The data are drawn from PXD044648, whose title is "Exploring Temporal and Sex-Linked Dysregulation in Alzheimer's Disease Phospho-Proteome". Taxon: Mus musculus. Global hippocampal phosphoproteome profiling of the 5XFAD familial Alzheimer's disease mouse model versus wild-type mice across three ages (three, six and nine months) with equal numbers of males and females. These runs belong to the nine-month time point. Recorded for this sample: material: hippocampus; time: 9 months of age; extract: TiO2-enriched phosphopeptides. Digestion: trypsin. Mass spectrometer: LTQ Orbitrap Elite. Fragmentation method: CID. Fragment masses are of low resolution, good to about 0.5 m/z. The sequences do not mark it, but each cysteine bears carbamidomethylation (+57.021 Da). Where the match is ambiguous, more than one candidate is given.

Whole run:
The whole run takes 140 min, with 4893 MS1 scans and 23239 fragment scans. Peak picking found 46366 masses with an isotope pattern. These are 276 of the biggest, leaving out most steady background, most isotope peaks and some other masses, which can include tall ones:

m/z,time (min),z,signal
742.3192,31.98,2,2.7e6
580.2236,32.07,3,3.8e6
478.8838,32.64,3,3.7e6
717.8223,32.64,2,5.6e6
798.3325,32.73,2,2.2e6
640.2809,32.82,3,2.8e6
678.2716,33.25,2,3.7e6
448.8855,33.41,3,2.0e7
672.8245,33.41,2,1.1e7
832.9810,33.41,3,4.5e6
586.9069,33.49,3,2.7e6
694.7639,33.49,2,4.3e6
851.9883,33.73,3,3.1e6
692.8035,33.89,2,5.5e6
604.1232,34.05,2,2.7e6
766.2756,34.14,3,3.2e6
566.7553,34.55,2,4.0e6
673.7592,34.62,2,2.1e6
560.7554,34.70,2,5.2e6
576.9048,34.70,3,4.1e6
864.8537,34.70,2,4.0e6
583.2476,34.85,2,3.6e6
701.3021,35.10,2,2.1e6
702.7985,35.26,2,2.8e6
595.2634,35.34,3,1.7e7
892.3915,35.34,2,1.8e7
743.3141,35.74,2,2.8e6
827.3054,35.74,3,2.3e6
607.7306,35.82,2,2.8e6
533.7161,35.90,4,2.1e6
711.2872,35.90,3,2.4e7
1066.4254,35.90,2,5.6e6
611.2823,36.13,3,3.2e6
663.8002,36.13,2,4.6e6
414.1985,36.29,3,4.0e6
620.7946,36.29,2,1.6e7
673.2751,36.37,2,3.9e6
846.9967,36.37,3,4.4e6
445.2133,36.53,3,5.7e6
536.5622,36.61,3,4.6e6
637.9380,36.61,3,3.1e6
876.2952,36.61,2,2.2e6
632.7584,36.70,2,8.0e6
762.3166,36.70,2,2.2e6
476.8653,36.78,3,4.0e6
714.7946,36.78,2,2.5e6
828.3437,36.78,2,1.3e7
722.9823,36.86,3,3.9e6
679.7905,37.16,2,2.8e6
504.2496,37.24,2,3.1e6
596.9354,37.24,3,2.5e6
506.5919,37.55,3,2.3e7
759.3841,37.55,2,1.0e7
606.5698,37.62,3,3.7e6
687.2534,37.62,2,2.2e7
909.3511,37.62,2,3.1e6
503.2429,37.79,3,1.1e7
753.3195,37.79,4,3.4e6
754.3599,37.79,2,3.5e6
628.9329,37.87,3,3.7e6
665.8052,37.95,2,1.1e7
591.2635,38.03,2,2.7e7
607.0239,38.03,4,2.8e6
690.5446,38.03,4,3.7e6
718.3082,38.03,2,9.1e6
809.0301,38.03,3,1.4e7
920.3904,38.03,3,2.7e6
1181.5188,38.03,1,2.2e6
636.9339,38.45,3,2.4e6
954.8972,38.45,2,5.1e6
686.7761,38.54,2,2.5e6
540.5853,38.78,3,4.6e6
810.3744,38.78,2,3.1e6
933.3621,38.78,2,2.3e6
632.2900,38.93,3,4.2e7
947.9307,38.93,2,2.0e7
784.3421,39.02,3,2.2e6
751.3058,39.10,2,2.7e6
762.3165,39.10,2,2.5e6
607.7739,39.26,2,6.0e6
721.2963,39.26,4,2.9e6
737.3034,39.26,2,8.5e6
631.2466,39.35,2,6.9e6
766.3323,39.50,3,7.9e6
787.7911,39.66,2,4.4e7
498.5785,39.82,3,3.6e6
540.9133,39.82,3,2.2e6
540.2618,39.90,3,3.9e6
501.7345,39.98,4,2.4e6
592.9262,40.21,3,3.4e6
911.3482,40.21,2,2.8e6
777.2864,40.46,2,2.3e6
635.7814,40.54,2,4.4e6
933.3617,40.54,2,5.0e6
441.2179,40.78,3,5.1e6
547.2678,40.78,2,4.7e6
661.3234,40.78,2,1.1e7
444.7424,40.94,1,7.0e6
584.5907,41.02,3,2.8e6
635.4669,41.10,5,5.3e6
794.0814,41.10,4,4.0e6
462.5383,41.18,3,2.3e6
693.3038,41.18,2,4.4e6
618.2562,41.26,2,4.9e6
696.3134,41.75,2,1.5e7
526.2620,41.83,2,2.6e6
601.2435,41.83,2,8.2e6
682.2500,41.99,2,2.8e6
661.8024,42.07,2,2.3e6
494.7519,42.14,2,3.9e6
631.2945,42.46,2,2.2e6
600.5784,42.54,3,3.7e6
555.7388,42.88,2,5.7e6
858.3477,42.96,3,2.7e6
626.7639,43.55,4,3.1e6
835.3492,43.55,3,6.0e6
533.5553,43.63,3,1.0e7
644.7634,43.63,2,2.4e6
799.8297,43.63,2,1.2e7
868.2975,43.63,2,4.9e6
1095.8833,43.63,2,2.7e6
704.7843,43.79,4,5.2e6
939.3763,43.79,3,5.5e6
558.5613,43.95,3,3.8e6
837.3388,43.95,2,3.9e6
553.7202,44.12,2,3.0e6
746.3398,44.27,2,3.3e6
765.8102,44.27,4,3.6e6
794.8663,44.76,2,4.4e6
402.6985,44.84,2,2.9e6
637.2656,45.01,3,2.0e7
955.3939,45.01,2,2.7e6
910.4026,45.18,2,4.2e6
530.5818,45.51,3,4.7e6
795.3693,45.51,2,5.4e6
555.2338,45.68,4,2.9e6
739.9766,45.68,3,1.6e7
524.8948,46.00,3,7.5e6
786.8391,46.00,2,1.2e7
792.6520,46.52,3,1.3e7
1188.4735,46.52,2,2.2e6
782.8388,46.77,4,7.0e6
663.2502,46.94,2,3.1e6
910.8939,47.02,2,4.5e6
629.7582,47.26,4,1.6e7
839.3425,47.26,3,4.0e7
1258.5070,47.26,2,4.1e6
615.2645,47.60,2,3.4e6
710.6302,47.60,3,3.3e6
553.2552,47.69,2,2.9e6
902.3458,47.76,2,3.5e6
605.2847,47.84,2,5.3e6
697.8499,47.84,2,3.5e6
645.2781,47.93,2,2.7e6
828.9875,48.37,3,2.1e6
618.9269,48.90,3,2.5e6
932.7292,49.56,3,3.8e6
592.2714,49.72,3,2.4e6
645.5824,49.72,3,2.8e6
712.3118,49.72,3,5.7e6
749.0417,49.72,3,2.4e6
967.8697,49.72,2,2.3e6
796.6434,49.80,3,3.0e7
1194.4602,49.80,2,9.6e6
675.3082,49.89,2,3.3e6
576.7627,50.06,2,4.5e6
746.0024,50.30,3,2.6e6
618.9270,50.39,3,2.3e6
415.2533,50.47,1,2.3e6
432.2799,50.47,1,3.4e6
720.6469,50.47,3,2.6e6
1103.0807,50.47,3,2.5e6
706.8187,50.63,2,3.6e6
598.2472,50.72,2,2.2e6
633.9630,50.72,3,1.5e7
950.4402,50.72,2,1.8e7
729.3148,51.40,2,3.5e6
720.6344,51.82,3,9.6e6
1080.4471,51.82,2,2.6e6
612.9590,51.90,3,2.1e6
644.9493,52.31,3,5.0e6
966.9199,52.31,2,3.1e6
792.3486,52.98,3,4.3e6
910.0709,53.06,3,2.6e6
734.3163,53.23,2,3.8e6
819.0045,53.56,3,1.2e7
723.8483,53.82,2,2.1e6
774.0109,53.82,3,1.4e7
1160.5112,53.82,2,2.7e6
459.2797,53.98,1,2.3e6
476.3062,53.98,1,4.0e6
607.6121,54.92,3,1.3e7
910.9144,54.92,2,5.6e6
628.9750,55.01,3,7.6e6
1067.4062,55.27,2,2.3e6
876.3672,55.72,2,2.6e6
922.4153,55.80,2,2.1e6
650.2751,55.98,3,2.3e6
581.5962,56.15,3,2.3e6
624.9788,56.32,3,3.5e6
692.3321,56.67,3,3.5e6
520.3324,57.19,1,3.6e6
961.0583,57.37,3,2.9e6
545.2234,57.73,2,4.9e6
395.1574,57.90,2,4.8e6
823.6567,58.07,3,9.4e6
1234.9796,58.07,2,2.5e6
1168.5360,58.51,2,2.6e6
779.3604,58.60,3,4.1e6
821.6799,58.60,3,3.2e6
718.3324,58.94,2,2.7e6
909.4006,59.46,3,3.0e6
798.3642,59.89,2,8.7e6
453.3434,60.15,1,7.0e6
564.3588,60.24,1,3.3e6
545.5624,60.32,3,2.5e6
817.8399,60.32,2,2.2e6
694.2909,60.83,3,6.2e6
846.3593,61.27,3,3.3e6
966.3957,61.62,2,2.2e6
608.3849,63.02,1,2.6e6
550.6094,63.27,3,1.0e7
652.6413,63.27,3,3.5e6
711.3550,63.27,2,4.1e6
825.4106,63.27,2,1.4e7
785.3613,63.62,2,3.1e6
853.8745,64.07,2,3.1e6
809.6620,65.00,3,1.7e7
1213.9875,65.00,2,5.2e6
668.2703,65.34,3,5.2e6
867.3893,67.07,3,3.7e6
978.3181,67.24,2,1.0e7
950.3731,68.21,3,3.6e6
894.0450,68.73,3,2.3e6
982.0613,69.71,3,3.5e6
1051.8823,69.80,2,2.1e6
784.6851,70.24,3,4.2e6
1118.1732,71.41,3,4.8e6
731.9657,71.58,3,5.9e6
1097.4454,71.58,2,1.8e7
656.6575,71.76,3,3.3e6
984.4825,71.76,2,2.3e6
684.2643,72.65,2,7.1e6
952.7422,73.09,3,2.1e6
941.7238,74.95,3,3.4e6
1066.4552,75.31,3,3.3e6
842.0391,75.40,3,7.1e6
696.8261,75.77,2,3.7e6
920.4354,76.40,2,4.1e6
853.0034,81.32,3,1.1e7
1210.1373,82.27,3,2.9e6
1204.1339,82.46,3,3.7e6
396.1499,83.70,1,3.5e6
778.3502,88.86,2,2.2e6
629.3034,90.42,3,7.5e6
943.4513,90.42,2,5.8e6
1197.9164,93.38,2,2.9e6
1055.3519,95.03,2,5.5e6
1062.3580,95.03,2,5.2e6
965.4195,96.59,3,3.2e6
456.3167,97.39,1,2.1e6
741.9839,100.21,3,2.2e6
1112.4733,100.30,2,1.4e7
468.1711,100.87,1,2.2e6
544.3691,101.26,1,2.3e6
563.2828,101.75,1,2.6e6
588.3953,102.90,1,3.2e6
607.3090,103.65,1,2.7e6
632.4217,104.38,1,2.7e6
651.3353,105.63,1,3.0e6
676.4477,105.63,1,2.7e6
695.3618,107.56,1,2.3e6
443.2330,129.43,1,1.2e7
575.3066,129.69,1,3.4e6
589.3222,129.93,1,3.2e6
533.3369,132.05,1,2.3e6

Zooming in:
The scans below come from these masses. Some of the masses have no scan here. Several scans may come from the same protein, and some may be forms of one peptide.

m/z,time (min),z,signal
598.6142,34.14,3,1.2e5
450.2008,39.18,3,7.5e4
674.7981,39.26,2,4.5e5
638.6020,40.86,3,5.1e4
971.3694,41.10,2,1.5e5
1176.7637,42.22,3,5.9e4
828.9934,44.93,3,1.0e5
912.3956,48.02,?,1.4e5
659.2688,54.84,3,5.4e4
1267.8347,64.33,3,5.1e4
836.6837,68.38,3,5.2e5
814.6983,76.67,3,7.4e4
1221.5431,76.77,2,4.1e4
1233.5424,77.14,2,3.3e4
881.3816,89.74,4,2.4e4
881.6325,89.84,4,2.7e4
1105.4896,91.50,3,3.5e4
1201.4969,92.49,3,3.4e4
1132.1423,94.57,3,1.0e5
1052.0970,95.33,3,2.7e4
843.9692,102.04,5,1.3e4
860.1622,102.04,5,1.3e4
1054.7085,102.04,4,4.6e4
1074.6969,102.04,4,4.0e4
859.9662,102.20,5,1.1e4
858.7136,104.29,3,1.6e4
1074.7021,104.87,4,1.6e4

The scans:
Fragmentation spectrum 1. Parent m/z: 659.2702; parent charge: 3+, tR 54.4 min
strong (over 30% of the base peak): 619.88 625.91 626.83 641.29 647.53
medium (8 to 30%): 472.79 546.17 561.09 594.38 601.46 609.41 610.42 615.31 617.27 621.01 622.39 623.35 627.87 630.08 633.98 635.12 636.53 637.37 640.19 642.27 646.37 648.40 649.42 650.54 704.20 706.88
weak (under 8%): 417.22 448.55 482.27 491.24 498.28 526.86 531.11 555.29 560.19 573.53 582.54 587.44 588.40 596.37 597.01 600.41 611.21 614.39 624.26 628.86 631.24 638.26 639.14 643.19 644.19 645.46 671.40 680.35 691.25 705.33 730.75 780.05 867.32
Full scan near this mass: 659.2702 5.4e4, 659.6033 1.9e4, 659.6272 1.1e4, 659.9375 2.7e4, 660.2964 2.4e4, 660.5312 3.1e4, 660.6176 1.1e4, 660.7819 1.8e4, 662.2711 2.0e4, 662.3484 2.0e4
Best candidate: QAS(+79.97)EQNWANYSAEQNR, probability 98%
From: Gap junction alpha-1 protein (Gja1, P23242)
Peak identities:
417.22 y3
546.17 y4
617.27 y5
619.88 y10^2+
626.83 prec-H3PO4^3+
640.19 b6-H3PO4
704.20 y6
705.33 y6 isotope
706.88 b12-H2O^2+
867.32 y7

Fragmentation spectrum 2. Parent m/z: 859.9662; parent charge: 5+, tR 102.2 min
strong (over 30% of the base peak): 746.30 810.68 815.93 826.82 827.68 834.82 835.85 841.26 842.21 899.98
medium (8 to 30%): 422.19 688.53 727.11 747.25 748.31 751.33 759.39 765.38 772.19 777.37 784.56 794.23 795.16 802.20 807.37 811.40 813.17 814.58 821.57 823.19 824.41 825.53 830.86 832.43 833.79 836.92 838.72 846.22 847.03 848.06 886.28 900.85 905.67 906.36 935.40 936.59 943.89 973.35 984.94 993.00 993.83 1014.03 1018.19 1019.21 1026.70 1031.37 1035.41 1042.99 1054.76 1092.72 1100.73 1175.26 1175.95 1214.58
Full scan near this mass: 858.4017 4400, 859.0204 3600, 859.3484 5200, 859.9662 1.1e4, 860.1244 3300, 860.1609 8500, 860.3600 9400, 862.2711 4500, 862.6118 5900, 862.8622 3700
Best candidate: LIPLLEQPVTEDDS(+79.97)EEEFFDAPCS(+79.97)PLEECPQVSCR, probability 45%; LIPLLEQPVT(+79.97)EDDSEEEFFDAPCS(+79.97)PLEECPQVSCR, probability 40%
Same sequence; the site is what is uncertain.
From: Intermembrane lipid transfer protein VPS13A (Vps13a, Q5H8C4)
Peak identities (top candidate):
422.19 y3
746.30 y6
747.25 y6 isotope
807.37 b7
815.93 b14^2+
899.98 y14^2+
906.36 y7
993.00 y16^2+
1035.41 y8

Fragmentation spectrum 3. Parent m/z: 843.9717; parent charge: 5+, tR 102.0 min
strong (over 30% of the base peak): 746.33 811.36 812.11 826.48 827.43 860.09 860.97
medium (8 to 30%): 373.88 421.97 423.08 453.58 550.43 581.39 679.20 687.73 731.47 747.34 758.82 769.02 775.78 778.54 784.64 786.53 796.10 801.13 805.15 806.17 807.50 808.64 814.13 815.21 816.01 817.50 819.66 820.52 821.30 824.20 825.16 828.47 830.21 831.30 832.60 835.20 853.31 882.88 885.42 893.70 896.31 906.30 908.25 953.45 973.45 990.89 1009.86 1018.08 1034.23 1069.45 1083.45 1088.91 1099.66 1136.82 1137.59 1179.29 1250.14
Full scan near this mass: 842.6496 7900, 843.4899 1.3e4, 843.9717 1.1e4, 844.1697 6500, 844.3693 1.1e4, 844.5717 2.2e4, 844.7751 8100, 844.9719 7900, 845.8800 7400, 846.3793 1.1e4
Best candidate: LIPLLEQPVTEDDS(+79.97)EEEFFDAPCSPLEECPQVSCR, probability 45%; LIPLLEQPVT(+79.97)EDDSEEEFFDAPCSPLEECPQVSCR, probability 45%
Same sequence; the site is what is uncertain.
From: Intermembrane lipid transfer protein VPS13A (Vps13a, Q5H8C4)
Peak identities (top candidate):
421.97 y3
550.43 b5
679.20 b6
731.47 y12^2+
746.33 y6
747.34 y6 isotope
807.50 b7
808.64 b7 isotope
811.36 y13^2+
860.09 y14^2+
906.30 y7
1034.23 b18-H3PO4^2+

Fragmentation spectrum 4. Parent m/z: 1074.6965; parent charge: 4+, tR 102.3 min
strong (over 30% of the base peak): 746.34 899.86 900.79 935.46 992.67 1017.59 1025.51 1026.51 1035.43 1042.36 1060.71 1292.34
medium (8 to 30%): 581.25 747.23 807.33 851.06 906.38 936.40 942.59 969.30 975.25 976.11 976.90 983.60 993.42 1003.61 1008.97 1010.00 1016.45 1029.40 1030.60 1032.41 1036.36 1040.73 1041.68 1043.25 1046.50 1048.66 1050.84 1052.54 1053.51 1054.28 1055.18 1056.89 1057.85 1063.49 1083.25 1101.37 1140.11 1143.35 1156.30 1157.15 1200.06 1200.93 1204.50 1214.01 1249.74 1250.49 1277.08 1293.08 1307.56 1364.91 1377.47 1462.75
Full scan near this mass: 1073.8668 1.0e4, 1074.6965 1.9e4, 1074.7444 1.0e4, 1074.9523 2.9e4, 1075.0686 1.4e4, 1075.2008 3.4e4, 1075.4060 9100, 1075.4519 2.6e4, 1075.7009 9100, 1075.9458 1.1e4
Best candidate: LIPLLEQPVTEDDS(+79.97)EEEFFDAPCS(+79.97)PLEECPQVSCR, probability 50%; LIPLLEQPVT(+79.97)EDDSEEEFFDAPCS(+79.97)PLEECPQVSCR, probability 40%
Same sequence; the site is what is uncertain.
From: Intermembrane lipid transfer protein VPS13A (Vps13a, Q5H8C4)
Peak identities (top candidate):
746.34 y6
747.23 y6 isotope
899.86 y14^2+
906.38 y7
935.46 y15^2+
1003.61 b9
1017.59 y17-H3PO4^2+
1035.43 y8
1036.36 y8 isotope
1083.25 b18^2+
1140.11 y18^2+
1204.50 y19^2+
1214.01 b20^2+
1249.74 b21^2+

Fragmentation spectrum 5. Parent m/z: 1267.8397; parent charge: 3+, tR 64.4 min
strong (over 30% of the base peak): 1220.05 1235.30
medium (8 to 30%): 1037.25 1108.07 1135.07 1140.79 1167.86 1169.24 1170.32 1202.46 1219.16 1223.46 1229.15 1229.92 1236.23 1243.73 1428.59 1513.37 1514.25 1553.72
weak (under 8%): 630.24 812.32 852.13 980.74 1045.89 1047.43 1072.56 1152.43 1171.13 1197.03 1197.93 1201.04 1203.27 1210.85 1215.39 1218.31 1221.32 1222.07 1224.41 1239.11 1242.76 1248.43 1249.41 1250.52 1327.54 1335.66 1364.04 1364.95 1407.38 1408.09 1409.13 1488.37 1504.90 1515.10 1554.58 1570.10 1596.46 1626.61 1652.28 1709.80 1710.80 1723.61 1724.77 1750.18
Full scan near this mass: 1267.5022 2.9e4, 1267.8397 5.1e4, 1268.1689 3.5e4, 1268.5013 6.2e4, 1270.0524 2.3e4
Best candidate: NST(+79.97)PS(+79.97)EPDSGQGPPAEEEEGEEEAAKEEAEAQGVR isolated at M+1, probability 25%; NS(+79.97)TPS(+79.97)EPDSGQGPPAEEEEGEEEAAKEEAEAQGVR isolated at M+1, probability 15%; NS(+79.97)T(+79.97)PSEPDSGQGPPAEEEEGEEEAAKEEAEAQGVR isolated at M+1, probability 15%; HGRQGYEEEEDDDDDDGDDDSTEHVHQAHRHR, probability 5%
From: Hepatoma-derived growth factor (Hdgf, P51859), if the peptide is right
Peak identities (top candidate):
1108.07 y31^3+
1235.30 prec-H3PO4^3+
1242.76 y23^2+
1513.37 y29^2+
1709.80 y32^2+

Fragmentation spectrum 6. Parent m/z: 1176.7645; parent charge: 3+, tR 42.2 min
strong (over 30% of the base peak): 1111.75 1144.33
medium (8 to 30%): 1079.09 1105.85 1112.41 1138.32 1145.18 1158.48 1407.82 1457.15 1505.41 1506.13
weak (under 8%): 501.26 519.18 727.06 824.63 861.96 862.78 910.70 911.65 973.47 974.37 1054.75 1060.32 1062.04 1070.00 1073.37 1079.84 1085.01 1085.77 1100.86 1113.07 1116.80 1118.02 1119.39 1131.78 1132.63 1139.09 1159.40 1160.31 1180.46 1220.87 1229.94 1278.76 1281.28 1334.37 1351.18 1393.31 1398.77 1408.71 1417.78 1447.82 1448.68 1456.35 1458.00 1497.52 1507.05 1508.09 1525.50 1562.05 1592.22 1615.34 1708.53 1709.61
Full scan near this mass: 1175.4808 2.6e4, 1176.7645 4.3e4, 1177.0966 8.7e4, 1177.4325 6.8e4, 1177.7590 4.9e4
Best candidate: SCAAEPEVEPEAHEGDGDKKGS(+79.97)AEGS(+79.97)S(+79.97)DEEGK, probability 75%
From: Hepatoma-derived growth factor (Hdgf, P51859), if the peptide is right
Peak identities:
501.26 b5-H2O
519.18 b5
861.96 y16-H3PO4^2+
973.47 b9
1144.33 prec-H3PO4^3+
1281.28 b24^2+
1393.31 b26^2+
1407.82 b13 or y26-H3PO4^2+
1457.15 y26^2+
1505.41 y27^2+
1592.22 y30-H3PO4^2+
1708.53 b16
1709.61 b16 isotope

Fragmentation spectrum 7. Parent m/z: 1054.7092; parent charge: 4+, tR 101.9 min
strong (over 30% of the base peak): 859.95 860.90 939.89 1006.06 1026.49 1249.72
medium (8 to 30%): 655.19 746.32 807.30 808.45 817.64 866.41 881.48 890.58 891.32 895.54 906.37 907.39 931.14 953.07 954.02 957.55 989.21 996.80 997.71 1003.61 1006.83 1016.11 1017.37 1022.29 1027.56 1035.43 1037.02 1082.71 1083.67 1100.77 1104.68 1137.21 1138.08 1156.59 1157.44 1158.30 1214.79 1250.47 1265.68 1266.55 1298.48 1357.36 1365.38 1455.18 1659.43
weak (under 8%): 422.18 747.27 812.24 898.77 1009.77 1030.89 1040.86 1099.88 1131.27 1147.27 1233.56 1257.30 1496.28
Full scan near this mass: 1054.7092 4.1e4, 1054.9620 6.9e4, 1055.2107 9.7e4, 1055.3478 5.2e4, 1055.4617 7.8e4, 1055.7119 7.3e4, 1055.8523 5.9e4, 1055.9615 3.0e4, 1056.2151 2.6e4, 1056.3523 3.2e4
Best candidate: LIPLLEQPVTEDDS(+79.97)EEEFFDAPCSPLEECPQVSCR, probability 85%
From: Intermembrane lipid transfer protein VPS13A (Vps13a, Q5H8C4)
Peak identities:
422.18 y3
746.32 y6
747.27 y6 isotope
807.30 b7
859.95 y14^2+
895.54 y15^2+
906.37 y7
953.07 y16^2+
1003.61 b9
1009.77 b17^2+
1017.37 y8-H2O or y17-H2O^2+
1026.49 y17^2+
1035.43 y8
1099.88 y18^2+
1104.68 b10
1156.59 b19^2+
1233.56 b11
1249.72 b21^2+
1298.48 b22^2+

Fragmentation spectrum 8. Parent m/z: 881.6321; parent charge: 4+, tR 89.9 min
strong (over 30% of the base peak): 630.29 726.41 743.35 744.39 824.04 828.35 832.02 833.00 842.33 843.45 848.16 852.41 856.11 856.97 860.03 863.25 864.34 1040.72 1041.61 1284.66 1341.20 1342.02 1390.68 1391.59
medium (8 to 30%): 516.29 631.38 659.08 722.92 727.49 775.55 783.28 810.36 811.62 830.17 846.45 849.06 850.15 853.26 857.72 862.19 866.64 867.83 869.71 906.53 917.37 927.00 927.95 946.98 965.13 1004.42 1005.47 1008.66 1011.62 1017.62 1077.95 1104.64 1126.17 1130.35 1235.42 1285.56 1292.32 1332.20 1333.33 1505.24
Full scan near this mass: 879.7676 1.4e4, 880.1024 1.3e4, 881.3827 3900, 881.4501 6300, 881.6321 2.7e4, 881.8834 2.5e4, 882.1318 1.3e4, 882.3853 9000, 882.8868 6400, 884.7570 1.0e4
Best candidate: KSPDLGEYDPLTQADS(+79.97)DES(+79.97)EDDLVLNLQQK isolated at M+1, probability 60%; KSPDLGEYDPLT(+79.97)QADSDES(+79.97)EDDLVLNLQQK isolated at M+1, probability 10%; KS(+79.97)PDLGEYDPLTQADSDES(+79.97)EDDLVLNLQQK isolated at M+1, probability 5%
Same sequence; the site is what is uncertain.
From: Protein FAM234B (Fam234b, Q8BYI8), if the peptide is right
Peak identities (top candidate):
516.29 y4
630.29 y5
631.38 y5 isotope
659.08 b12^2+
722.92 b13^2+
743.35 y6
744.39 y6 isotope
842.33 y7
856.97 prec-H3PO4^4+
946.98 y15^2+
1004.42 y16^2+
1005.47 b9
1235.42 b22-H3PO4^2+
1284.66 b22^2+
1292.32 b23-H3PO4^2+
1341.20 b23^2+
1390.68 b24^2+

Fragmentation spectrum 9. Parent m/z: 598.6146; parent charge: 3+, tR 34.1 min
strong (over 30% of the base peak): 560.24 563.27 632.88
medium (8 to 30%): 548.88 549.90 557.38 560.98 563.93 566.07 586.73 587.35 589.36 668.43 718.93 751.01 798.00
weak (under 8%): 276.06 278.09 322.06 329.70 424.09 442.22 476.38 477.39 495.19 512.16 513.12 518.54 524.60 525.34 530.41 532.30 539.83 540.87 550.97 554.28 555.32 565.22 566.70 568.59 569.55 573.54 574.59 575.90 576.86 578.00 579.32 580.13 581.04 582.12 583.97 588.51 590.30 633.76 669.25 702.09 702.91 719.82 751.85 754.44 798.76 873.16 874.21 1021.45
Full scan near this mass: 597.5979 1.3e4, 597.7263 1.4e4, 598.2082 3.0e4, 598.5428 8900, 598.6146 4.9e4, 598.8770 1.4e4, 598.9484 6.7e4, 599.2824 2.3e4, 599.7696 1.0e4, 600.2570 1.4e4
Best candidate: QASATAPGRES(+79.97)PRETR, probability 98%
From: Protein bassoon (Bsn, O88737)
Peak identities:
276.06 y2
329.70 y5^2+
566.07 prec-H3PO4^3+
583.97 y10-H3PO4^2+
632.88 y10^2+
668.43 y11^2+
718.93 y12^2+
751.01 b14-H2O^2+
754.44 y13^2+
798.00 y14^2+

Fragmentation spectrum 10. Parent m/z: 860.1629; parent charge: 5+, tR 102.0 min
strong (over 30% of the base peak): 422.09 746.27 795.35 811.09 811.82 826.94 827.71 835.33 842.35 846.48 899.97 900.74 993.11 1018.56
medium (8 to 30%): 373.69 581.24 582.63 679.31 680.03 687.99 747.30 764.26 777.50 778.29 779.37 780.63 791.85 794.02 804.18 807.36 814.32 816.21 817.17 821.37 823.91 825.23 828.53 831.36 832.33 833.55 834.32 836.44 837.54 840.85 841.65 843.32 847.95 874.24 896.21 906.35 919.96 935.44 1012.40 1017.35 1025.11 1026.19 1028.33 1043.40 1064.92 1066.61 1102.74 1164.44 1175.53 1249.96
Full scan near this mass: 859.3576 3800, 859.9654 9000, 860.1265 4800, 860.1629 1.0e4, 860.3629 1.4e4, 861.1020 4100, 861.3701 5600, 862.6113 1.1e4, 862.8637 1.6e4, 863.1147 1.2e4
Best candidate: LIPLLEQPVTEDDS(+79.97)EEEFFDAPCS(+79.97)PLEECPQVSCR isolated at M+1, probability 45%; LIPLLEQPVT(+79.97)EDDSEEEFFDAPCS(+79.97)PLEECPQVSCR isolated at M+1, probability 40%
Same sequence; the site is what is uncertain.
From: Intermembrane lipid transfer protein VPS13A (Vps13a, Q5H8C4)
Peak identities (top candidate):
373.69 y6^2+
422.09 y3
679.31 b6
687.99 y11^2+
746.27 y6
747.30 y6 isotope
807.36 b7
899.97 y14^2+
906.35 y7
935.44 y15^2+
993.11 y16^2+
1017.35 y8-H2O or y17-H3PO4^2+
1066.61 y17^2+
1164.44 y9

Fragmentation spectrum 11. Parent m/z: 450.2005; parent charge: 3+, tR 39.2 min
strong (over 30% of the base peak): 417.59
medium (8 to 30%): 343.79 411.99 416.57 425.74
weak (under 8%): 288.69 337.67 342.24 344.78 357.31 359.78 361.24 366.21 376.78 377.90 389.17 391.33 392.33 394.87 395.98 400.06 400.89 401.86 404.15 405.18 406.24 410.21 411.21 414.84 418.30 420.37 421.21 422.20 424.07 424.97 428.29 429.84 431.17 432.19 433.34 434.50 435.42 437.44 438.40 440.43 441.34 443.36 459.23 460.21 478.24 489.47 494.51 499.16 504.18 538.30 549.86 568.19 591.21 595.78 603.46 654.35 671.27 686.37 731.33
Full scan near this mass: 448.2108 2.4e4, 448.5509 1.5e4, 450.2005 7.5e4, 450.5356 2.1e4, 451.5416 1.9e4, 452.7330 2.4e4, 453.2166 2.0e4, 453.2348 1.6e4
Best candidate: ASDPQS(+79.97)PPQVSR, probability 90%
From: Serine/threonine-protein kinase TAO1 (Taok1, Q5F2E8)
Peak identities:
342.24 y6^2+
376.78 y7-H3PO4^2+
416.57 y7-H2O^2+
417.59 prec-H3PO4^3+
425.74 y7^2+
499.16 b5
538.30 y9^2+
595.78 y10^2+

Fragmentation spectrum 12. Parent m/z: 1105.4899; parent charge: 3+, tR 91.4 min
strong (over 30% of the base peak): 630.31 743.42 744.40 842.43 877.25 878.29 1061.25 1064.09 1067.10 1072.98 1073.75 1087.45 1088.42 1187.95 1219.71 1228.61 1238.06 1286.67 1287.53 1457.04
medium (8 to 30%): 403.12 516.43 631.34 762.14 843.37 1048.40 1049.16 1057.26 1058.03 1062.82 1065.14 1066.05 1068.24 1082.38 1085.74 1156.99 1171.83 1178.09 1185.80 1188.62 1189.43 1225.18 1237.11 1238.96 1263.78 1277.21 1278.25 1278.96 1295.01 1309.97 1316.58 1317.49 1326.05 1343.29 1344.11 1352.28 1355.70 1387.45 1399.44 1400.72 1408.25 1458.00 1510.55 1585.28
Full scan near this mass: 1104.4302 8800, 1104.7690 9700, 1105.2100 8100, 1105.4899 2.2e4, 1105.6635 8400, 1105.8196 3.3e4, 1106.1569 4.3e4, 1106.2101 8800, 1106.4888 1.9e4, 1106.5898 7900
Best candidate: SPDLGEYDPLTQADS(+79.97)DESEDDLVLNLQQK, probability 55%; SPDLGEYDPLTQADSDES(+79.97)EDDLVLNLQQK, probability 35%
Same sequence; the site is what is uncertain.
From: Protein FAM234B (Fam234b, Q8BYI8)
Peak identities (top candidate):
403.12 y3
630.31 y5
631.34 y5 isotope
743.42 y6
744.40 y6 isotope
762.14 b7
842.43 y7
843.37 y7 isotope
877.25 b8
1064.09 y18^2+
1072.98 prec-H3PO4^3+
1087.45 b10
1088.42 b10 isotope
1187.95 b22-H3PO4^2+
1219.71 y21^2+
1237.11 b22^2+
1277.21 y22^2+
1286.67 b23^2+
1316.58 b12
1343.29 b24^2+
1387.45 b13
1457.04 b26^2+

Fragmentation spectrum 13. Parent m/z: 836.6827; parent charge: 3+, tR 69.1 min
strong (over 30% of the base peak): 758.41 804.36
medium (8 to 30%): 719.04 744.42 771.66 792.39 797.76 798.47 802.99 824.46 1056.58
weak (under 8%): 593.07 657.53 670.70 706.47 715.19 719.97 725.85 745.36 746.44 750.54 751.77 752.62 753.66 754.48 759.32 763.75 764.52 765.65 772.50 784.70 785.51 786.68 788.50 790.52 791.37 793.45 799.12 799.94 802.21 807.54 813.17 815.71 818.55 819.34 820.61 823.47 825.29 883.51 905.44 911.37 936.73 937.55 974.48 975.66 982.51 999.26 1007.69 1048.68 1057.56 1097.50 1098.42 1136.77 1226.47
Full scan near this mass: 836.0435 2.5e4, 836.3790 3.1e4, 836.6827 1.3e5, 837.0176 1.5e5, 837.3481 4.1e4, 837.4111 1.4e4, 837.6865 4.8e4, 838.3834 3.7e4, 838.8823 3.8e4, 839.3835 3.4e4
Best candidate: S(+79.97)KTPPSNLS(+79.97)PIEDAS(+79.97)PTEELR, probability 45%; SKT(+79.97)PPSNLS(+79.97)PIEDAS(+79.97)PTEELR, probability 35%; S(+79.97)KTPPSNLS(+79.97)PIEDASPT(+79.97)EELR, probability 5%; SKTPPS(+79.97)NLS(+79.97)PIEDAS(+79.97)PTEELR, probability 5%
Same sequence; the site is what is uncertain.
From: Protein bassoon (Bsn, O88737)
Peak identities (top candidate):
593.07 b11-H3PO4^2+
657.53 b12-H3PO4^2+
719.04 y12^2+
744.42 y6
745.36 y6 isotope
750.54 b14-H3PO4^2+
792.39 b7
793.45 b7 isotope
804.36 prec-H3PO4^3+
807.54 b8-H3PO4
905.44 b8
911.37 y7
974.48 b9-H3PO4
982.51 y8
1056.58 y18^2+
1097.50 y9
1098.42 y9 isotope
1226.47 y10

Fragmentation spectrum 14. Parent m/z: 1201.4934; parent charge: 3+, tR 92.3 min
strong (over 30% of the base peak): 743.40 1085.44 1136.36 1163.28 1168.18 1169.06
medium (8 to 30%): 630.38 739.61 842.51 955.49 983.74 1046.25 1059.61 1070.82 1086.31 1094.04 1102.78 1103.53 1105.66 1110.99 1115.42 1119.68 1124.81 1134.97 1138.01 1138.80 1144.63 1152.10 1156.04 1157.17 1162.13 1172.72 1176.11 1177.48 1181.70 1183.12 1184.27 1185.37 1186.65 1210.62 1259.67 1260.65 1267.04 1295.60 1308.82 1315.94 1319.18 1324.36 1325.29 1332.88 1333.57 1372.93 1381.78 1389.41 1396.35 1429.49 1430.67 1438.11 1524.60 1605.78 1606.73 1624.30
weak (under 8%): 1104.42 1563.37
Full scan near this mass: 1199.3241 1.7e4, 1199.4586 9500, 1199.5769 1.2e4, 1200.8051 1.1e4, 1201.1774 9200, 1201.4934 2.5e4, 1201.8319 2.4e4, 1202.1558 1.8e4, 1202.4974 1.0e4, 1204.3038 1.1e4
Best candidate: KS(+79.97)PDLGEYDPLTQADS(+79.97)DES(+79.97)EDDLVLNLQQK, probability 55%; KS(+79.97)PDLGEYDPLT(+79.97)QADSDES(+79.97)EDDLVLNLQQK, probability 10%; KSPDLGEY(+79.97)DPLTQADS(+79.97)DES(+79.97)EDDLVLNLQQK, probability 10%; KS(+79.97)PDLGEYDPLT(+79.97)QADS(+79.97)DESEDDLVLNLQQK, probability 5%
Same sequence; the site is what is uncertain.
From: Protein FAM234B (Fam234b, Q8BYI8), if the peptide is right
Peak identities (top candidate):
630.38 y5
743.40 y6
842.51 y7
955.49 y8 or y16-H3PO4^2+
1085.44 b9
1086.31 b9 isotope
1105.66 y19-H3PO4^2+
1136.36 b19-NH3^2+ or b19-H2O^2+
1162.13 y20-H3PO4^2+
1169.06 prec-H3PO4^3+
1259.67 y21^2+
1267.04 b21^2+
1295.60 b11
1381.78 b24-H3PO4^2+
1438.11 b25-H3PO4^2+
1524.60 b13
1605.78 y27^2+

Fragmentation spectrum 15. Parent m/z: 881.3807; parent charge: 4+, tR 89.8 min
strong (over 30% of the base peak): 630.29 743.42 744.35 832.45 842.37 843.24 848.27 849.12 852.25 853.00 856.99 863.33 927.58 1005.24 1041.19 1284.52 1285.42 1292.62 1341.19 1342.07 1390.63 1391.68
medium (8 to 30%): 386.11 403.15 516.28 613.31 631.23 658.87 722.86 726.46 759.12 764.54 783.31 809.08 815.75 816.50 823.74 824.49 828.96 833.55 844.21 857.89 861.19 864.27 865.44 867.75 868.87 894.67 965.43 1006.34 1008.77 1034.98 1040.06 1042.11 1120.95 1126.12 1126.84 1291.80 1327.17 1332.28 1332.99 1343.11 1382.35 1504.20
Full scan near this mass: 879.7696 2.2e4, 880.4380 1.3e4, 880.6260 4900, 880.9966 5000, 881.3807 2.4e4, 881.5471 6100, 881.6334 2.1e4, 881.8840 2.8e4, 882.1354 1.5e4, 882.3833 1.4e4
Best candidate: KSPDLGEYDPLTQADS(+79.97)DES(+79.97)EDDLVLNLQQK, probability 55%; KS(+79.97)PDLGEYDPLTQADSDES(+79.97)EDDLVLNLQQK, probability 15%; KS(+79.97)PDLGEYDPLTQADS(+79.97)DESEDDLVLNLQQK, probability 5%
Same sequence; the site is what is uncertain.
From: Protein FAM234B (Fam234b, Q8BYI8), if the peptide is right
Peak identities (top candidate):
386.11 y3-NH3
403.15 y3
516.28 y4
613.31 y5-NH3
630.29 y5
631.23 y5 isotope
658.87 b12^2+
722.86 b13^2+
743.42 y6
744.35 y6 isotope
815.75 b15^2+
824.49 y7-H2O
842.37 y7
856.99 prec-H3PO4^4+
863.33 y14^2+
1005.24 b9
1006.34 b9 isotope
1040.06 y17^2+
1284.52 b22^2+
1291.80 b23-H3PO4^2+
1341.19 b23^2+
1390.63 b24^2+
1504.20 b26^2+

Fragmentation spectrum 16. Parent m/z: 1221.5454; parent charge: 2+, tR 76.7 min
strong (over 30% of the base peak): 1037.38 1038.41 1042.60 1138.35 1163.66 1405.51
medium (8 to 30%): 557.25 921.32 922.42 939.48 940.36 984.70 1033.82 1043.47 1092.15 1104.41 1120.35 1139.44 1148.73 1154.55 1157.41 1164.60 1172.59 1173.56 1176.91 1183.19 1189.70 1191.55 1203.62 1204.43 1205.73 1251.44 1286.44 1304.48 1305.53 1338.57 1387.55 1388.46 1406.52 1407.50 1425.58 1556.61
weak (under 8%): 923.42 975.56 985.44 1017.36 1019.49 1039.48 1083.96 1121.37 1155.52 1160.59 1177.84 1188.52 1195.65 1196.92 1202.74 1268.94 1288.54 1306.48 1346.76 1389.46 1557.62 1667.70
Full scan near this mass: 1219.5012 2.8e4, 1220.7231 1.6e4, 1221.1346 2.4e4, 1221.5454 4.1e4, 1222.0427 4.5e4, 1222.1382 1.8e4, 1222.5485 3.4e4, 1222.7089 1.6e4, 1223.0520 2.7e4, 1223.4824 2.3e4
Best candidate: MQVPTAEEMSSLTPESS(+79.97)PELAK, probability 70%; MQVPTAEEMSSLTPES(+79.97)SPELAK, probability 20%
Same sequence; the site is what is uncertain.
From: Serine/threonine-protein kinase BRSK1 (Brsk1, Q5RJI5)
Peak identities (top candidate):
557.25 y5 or b5
939.48 y9-H3PO4
940.36 y8
1017.36 b9
1019.49 y9-H2O
1037.38 y9
1038.41 y9 isotope
1042.60 y19^2+
1092.15 y20^2+
1104.41 b10
1120.35 y10-H2O
1138.35 y10
1139.44 y10 isotope
1172.59 prec-H3PO4^2+
1191.55 b11
1251.44 y11
1286.44 b12-H2O
1304.48 b12
1305.53 b12 isotope
1338.57 y12
1387.55 b13-H2O
1388.46 b13-NH3
1389.46 b13-NH3 isotope
1405.51 b13
1406.52 b13 isotope
1425.58 y13
1556.61 y14
1557.62 y14 isotope
1667.70 y15-H2O

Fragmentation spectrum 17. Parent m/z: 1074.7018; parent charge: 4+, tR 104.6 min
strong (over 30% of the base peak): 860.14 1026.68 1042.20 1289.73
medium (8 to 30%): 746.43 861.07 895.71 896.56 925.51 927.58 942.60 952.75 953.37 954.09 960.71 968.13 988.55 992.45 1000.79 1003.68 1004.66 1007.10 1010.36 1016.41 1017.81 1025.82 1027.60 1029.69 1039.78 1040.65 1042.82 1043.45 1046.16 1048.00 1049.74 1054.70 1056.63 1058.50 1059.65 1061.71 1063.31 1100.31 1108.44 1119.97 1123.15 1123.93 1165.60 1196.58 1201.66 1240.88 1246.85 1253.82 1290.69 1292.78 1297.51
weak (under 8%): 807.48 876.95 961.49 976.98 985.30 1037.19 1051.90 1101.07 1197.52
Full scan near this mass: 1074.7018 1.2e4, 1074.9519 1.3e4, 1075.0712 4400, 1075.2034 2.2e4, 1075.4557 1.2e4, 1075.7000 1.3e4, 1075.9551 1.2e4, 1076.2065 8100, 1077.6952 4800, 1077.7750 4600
Against scan 7, this peptide measures about 79.97 Da heavier. Recurring here: that scan's b7, b9, y6, y14^2+, y17^2+ and y18^2+. Shifted by that mass, divided by the ion's charge: that scan's b19^2+ to 1196.58, b21^2+ to 1289.73.
Best candidate: LIPLLEQPVT(+79.97)EDDS(+79.97)EEEFFDAPCSPLEECPQVSCR, probability 50%
From: Intermembrane lipid transfer protein VPS13A (Vps13a, Q5H8C4), if the peptide is right
Peak identities:
746.43 y6
807.48 b7
860.14 y14^2+
1003.68 b9
1026.68 y17^2+
1100.31 y18^2+
1123.15 b18^2+
1196.58 b19^2+
1289.73 b21^2+

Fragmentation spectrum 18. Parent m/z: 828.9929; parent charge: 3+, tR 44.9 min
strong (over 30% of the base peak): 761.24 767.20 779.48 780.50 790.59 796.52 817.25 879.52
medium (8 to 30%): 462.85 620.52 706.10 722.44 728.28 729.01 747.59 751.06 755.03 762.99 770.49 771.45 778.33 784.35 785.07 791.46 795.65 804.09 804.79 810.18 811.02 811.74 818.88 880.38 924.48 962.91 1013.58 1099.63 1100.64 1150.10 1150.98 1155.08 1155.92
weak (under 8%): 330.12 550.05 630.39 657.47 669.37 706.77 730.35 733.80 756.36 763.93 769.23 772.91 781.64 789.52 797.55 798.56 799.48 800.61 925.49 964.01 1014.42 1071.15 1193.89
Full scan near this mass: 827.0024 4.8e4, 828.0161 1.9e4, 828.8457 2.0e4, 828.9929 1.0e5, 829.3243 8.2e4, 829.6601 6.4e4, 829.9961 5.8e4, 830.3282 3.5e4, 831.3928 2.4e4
Best candidate: VSTGDTS(+79.97)PCGTEDSSPASPMHER, probability 95%
From: Uncharacterized protein KIAA0930 homolog (Q3UE31)
Peak identities:
462.85 y8^2+
550.05 y10^2+
630.39 b7-H3PO4
669.37 y5
722.44 y13^2+
728.28 b7
729.01 b14-H2O^2+
751.06 y14^2+
756.36 y6
767.20 y21^3+
796.52 prec-H3PO4^3+
879.52 y16^2+
924.48 y8
925.49 y8 isotope
962.91 y17^2+
1013.58 y18^2+
1071.15 y19^2+
1099.63 y20^2+
1150.10 y21^2+

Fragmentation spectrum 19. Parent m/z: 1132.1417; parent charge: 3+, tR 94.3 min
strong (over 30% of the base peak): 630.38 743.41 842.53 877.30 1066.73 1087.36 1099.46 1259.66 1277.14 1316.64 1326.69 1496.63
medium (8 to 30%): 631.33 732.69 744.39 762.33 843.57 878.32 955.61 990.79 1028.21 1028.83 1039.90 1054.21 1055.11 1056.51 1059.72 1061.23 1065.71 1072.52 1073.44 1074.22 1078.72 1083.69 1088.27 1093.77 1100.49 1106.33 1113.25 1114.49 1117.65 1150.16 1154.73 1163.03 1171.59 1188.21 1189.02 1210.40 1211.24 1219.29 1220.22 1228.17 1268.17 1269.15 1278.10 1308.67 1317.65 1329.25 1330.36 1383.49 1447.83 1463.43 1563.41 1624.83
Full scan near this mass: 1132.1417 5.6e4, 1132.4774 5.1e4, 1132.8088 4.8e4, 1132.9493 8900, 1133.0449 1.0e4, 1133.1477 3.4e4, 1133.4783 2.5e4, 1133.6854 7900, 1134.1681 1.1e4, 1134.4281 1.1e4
Best candidate: SPDLGEYDPLTQADS(+79.97)DES(+79.97)EDDLVLNLQQK, probability 90%
From: Protein FAM234B (Fam234b, Q8BYI8)
Peak identities:
630.38 y5
631.33 y5 isotope
743.41 y6
744.39 y6 isotope
762.33 b7
842.53 y7
843.57 y7 isotope
877.30 b8
878.32 b8 isotope
955.61 y8
1039.90 y17^2+
1056.51 b19-H3PO4^2+
1087.36 b10
1088.27 b10 isotope
1099.46 prec-H3PO4^3+
1154.73 y19^2+
1163.03 b20^2+
1171.59 b21-H3PO4^2+
1228.17 b22-H3PO4^2+
1259.66 y21^2+
1268.17 y22-H3PO4^2+ or b22-H2O^2+
1277.14 b22^2+
1316.64 b12
1317.65 b12 isotope
1326.69 b23^2+
1383.49 b24^2+
1447.83 b26-H3PO4^2+
1496.63 b26^2+
1624.83 b28^2+

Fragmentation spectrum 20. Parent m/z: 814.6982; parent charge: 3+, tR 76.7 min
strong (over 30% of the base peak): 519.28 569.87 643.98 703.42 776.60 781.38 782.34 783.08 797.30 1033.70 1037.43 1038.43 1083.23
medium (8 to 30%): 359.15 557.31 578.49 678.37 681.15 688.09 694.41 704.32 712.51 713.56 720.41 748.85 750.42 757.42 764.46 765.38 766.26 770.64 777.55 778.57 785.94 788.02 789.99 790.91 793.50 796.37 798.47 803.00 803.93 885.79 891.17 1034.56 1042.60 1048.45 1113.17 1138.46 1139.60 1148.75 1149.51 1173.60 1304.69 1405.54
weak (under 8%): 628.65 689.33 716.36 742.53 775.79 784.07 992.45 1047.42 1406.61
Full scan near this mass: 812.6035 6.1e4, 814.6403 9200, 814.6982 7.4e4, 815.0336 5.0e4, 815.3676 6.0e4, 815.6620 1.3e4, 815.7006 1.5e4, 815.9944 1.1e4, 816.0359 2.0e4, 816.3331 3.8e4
Best candidate: MQVPTAEEMSSLTPESS(+79.97)PELAK, probability 60%; MQVPTAEEMSSLTPES(+79.97)SPELAK, probability 30%
Same sequence; the site is what is uncertain.
From: Serine/threonine-protein kinase BRSK1 (Brsk1, Q5RJI5)
Peak identities (top candidate):
359.15 b3
519.28 y9^2+
557.31 y5 or b5
569.87 y10^2+
643.98 b12-H2O^2+
694.41 b13-H2O^2+
703.42 b13^2+
713.56 y13^2+
757.42 b7
1037.43 y9
1038.43 y9 isotope
1042.60 y19^2+
1047.42 b19-H2O^2+
1113.17 b20^2+
1138.46 y10
1139.60 b21-H2O^2+
1148.75 b21^2+
1304.69 b12
1405.54 b13
1406.61 b13 isotope

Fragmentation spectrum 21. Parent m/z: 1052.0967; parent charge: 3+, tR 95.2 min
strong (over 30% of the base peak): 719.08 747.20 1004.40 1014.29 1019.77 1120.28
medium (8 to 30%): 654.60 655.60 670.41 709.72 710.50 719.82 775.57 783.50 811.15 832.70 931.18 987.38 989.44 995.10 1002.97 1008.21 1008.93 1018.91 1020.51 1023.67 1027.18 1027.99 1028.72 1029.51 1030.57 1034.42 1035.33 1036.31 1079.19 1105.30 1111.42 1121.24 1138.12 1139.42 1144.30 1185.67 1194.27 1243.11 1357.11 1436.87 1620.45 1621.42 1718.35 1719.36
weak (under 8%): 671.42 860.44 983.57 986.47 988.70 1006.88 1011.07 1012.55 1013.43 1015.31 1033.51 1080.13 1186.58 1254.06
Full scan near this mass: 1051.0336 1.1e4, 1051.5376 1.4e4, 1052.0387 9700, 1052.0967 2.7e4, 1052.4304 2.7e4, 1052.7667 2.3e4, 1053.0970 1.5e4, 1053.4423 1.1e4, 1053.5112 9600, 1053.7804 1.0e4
Best candidate: CYDS(+79.97)PPS(+79.97)S(+79.97)PEMNIPSLNNQLPVDAIR, probability 55%; CY(+79.97)DS(+79.97)PPSS(+79.97)PEMNIPSLNNQLPVDAIR, probability 25%; CY(+79.97)DS(+79.97)PPS(+79.97)SPEMNIPSLNNQLPVDAIR, probability 5%
Same sequence; the site is what is uncertain.
From: Protein PALS2 (Pals2, Q9JLB0)
Peak identities (top candidate):
670.41 y6
671.42 y6 isotope
719.08 y13^2+
775.57 y14^2+
783.50 y7
811.15 b13-H3PO4^2+
832.70 y15^2+
1008.21 b16^2+
1011.07 y18^2+
1019.77 prec-H3PO4^3+
1036.31 b8-H3PO4
1139.42 y10
1194.27 b20-H3PO4^2+
1243.11 b20^2+
1436.87 y13
1620.45 b13-H3PO4
1621.42 b13-H3PO4 isotope
1718.35 b13
1719.36 b13 isotope

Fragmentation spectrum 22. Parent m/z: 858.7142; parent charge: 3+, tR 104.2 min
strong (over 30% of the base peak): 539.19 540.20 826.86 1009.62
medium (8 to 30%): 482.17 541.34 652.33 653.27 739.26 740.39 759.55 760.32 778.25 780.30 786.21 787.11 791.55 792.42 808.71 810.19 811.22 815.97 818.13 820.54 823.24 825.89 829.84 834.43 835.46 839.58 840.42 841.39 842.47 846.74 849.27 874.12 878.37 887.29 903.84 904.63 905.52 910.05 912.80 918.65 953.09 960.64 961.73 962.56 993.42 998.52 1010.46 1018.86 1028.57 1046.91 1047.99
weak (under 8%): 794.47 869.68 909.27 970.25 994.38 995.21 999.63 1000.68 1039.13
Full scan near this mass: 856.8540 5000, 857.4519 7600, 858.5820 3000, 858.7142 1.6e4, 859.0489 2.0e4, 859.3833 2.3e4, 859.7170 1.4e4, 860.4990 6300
Best candidate: SLPS(+79.97)NGELDPDVLESMASLGCFR, probability 55%; S(+79.97)LPSNGELDPDVLESMASLGCFR, probability 45%
Same sequence; the site is what is uncertain.
From: Serine/threonine-protein kinase BRSK1 (Brsk1, Q5RJI5)
Peak identities (top candidate):
482.17 y3
539.19 y4
540.20 y4 isotope
652.33 y5
653.27 y5 isotope
739.26 y6
740.39 y6 isotope
791.55 y14^2+
869.68 b17-H3PO4^2+
878.37 b8
909.27 b17-H2O^2+
970.25 y17^2+
993.42 b9
994.38 b9 isotope
998.52 y18^2+
1009.62 b19-H2O^2+
1028.57 y9

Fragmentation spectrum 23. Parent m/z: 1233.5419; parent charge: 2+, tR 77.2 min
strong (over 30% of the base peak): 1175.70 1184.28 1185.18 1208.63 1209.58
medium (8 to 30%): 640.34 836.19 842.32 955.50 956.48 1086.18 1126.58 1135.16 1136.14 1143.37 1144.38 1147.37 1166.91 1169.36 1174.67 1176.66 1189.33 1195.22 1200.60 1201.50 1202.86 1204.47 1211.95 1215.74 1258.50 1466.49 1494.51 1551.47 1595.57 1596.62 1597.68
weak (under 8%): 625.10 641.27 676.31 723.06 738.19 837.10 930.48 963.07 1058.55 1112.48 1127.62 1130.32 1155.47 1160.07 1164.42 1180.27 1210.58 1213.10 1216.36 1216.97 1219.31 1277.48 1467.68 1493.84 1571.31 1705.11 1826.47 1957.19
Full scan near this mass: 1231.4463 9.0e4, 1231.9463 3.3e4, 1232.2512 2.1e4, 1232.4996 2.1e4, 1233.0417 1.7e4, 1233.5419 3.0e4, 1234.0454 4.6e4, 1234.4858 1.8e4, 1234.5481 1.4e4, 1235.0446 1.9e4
Best candidate: QS(+79.97)PS(+79.97)PTLEEEPGVLSDPALPDK, probability 70%; QS(+79.97)PSPT(+79.97)LEEEPGVLSDPALPDK, probability 15%; QSPS(+79.97)PT(+79.97)LEEEPGVLSDPALPDK, probability 5%
Same sequence; the site is what is uncertain.
From: 3',5'-cyclic-AMP phosphodiesterase 4A (Pde4a, O89084)
Peak identities (top candidate):
640.34 y6
641.27 y6 isotope
842.32 y8
955.50 y9
956.48 y9 isotope
1086.18 y20^2+
1112.48 b9-NH3
1169.36 y21^2+
1184.28 prec-H3PO4^2+
1208.63 y12
1209.58 y12 isotope
1258.50 b10
1466.49 y14
1467.68 y14 isotope
1494.51 b13-NH3
1595.57 y15
1596.62 y15 isotope

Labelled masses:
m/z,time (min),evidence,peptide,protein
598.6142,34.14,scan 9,QASATAPGRES(+79.97)PRETR,Bsn
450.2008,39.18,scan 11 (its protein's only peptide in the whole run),ASDPQS(+79.97)PPQVSR,Taok1 (rests on one peptide)
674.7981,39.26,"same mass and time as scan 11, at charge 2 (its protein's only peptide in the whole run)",ASDPQS(+79.97)PPQVSR,Taok1 (rests on one peptide)
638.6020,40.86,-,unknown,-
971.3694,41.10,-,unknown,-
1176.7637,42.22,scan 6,SCAAEPEVEPEAHEGDGDKKGS(+79.97)AEGS(+79.97)S(+79.97)DEEGK (uncertain),"Hdgf, if the peptide is right"
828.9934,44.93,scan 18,VSTGDTS(+79.97)PCGTEDSSPASPMHER,Uncharacterized protein KIAA0930 homolog (Q3UE31)
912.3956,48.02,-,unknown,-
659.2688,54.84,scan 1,QAS(+79.97)EQNWANYSAEQNR,Gja1
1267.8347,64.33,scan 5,NST(+79.97)PS(+79.97)EPDSGQGPPAEEEEGEEEAAKEEAEAQGVR isolated at M+1 (only a guess),"Hdgf, if the peptide is right"
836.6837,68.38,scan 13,S(+79.97)KTPPSNLS(+79.97)PIEDAS(+79.97)PTEELR (site uncertain),Bsn
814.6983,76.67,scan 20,MQVPTAEEMSSLTPESS(+79.97)PELAK (site uncertain),Brsk1
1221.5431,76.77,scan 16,MQVPTAEEMSSLTPESS(+79.97)PELAK (site uncertain),Brsk1
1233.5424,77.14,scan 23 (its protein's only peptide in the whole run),QS(+79.97)PS(+79.97)PTLEEEPGVLSDPALPDK (site uncertain),Pde4a (rests on one peptide)
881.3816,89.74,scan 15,KSPDLGEYDPLTQADS(+79.97)DES(+79.97)EDDLVLNLQQK (uncertain),"Fam234b, if the peptide is right"
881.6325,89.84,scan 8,KSPDLGEYDPLTQADS(+79.97)DES(+79.97)EDDLVLNLQQK isolated at M+1 (uncertain),"Fam234b, if the peptide is right"
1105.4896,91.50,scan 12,SPDLGEYDPLTQADS(+79.97)DESEDDLVLNLQQK (site uncertain),Fam234b
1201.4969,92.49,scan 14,KS(+79.97)PDLGEYDPLTQADS(+79.97)DES(+79.97)EDDLVLNLQQK (uncertain),"Fam234b, if the peptide is right"
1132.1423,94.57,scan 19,SPDLGEYDPLTQADS(+79.97)DES(+79.97)EDDLVLNLQQK,Fam234b
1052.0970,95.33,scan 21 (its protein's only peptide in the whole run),CYDS(+79.97)PPS(+79.97)S(+79.97)PEMNIPSLNNQLPVDAIR (site uncertain),Pals2 (rests on one peptide)
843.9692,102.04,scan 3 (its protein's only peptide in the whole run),LIPLLEQPVTEDDS(+79.97)EEEFFDAPCSPLEECPQVSCR (site uncertain),Vps13a (rests on one peptide)
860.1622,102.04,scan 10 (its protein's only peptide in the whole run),LIPLLEQPVTEDDS(+79.97)EEEFFDAPCS(+79.97)PLEECPQVSCR isolated at M+1 (site uncertain),Vps13a (rests on one peptide)
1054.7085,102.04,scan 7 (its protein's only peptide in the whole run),LIPLLEQPVTEDDS(+79.97)EEEFFDAPCSPLEECPQVSCR,Vps13a (rests on one peptide)
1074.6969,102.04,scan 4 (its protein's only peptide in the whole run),LIPLLEQPVTEDDS(+79.97)EEEFFDAPCS(+79.97)PLEECPQVSCR (site uncertain),Vps13a (rests on one peptide)
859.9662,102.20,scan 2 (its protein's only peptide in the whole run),LIPLLEQPVTEDDS(+79.97)EEEFFDAPCS(+79.97)PLEECPQVSCR (site uncertain),Vps13a (rests on one peptide)
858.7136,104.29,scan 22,SLPS(+79.97)NGELDPDVLESMASLGCFR (site uncertain),Brsk1
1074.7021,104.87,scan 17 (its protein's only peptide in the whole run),LIPLLEQPVT(+79.97)EDDS(+79.97)EEEFFDAPCSPLEECPQVSCR (uncertain),"Vps13a, if the peptide is right (rests on one peptide)"

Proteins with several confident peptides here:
- Scans 9 and 13: 2 peptides of Protein bassoon (Bsn, O88737). These scans cover residues 95-110 and 1100-1120 of its 3942 residues.
- Scans 16, 20 and 22: 2 peptides of Serine/threonine-protein kinase BRSK1 (Brsk1, Q5RJI5). These scans cover residues 308-330 and 571-592 of its 778 residues.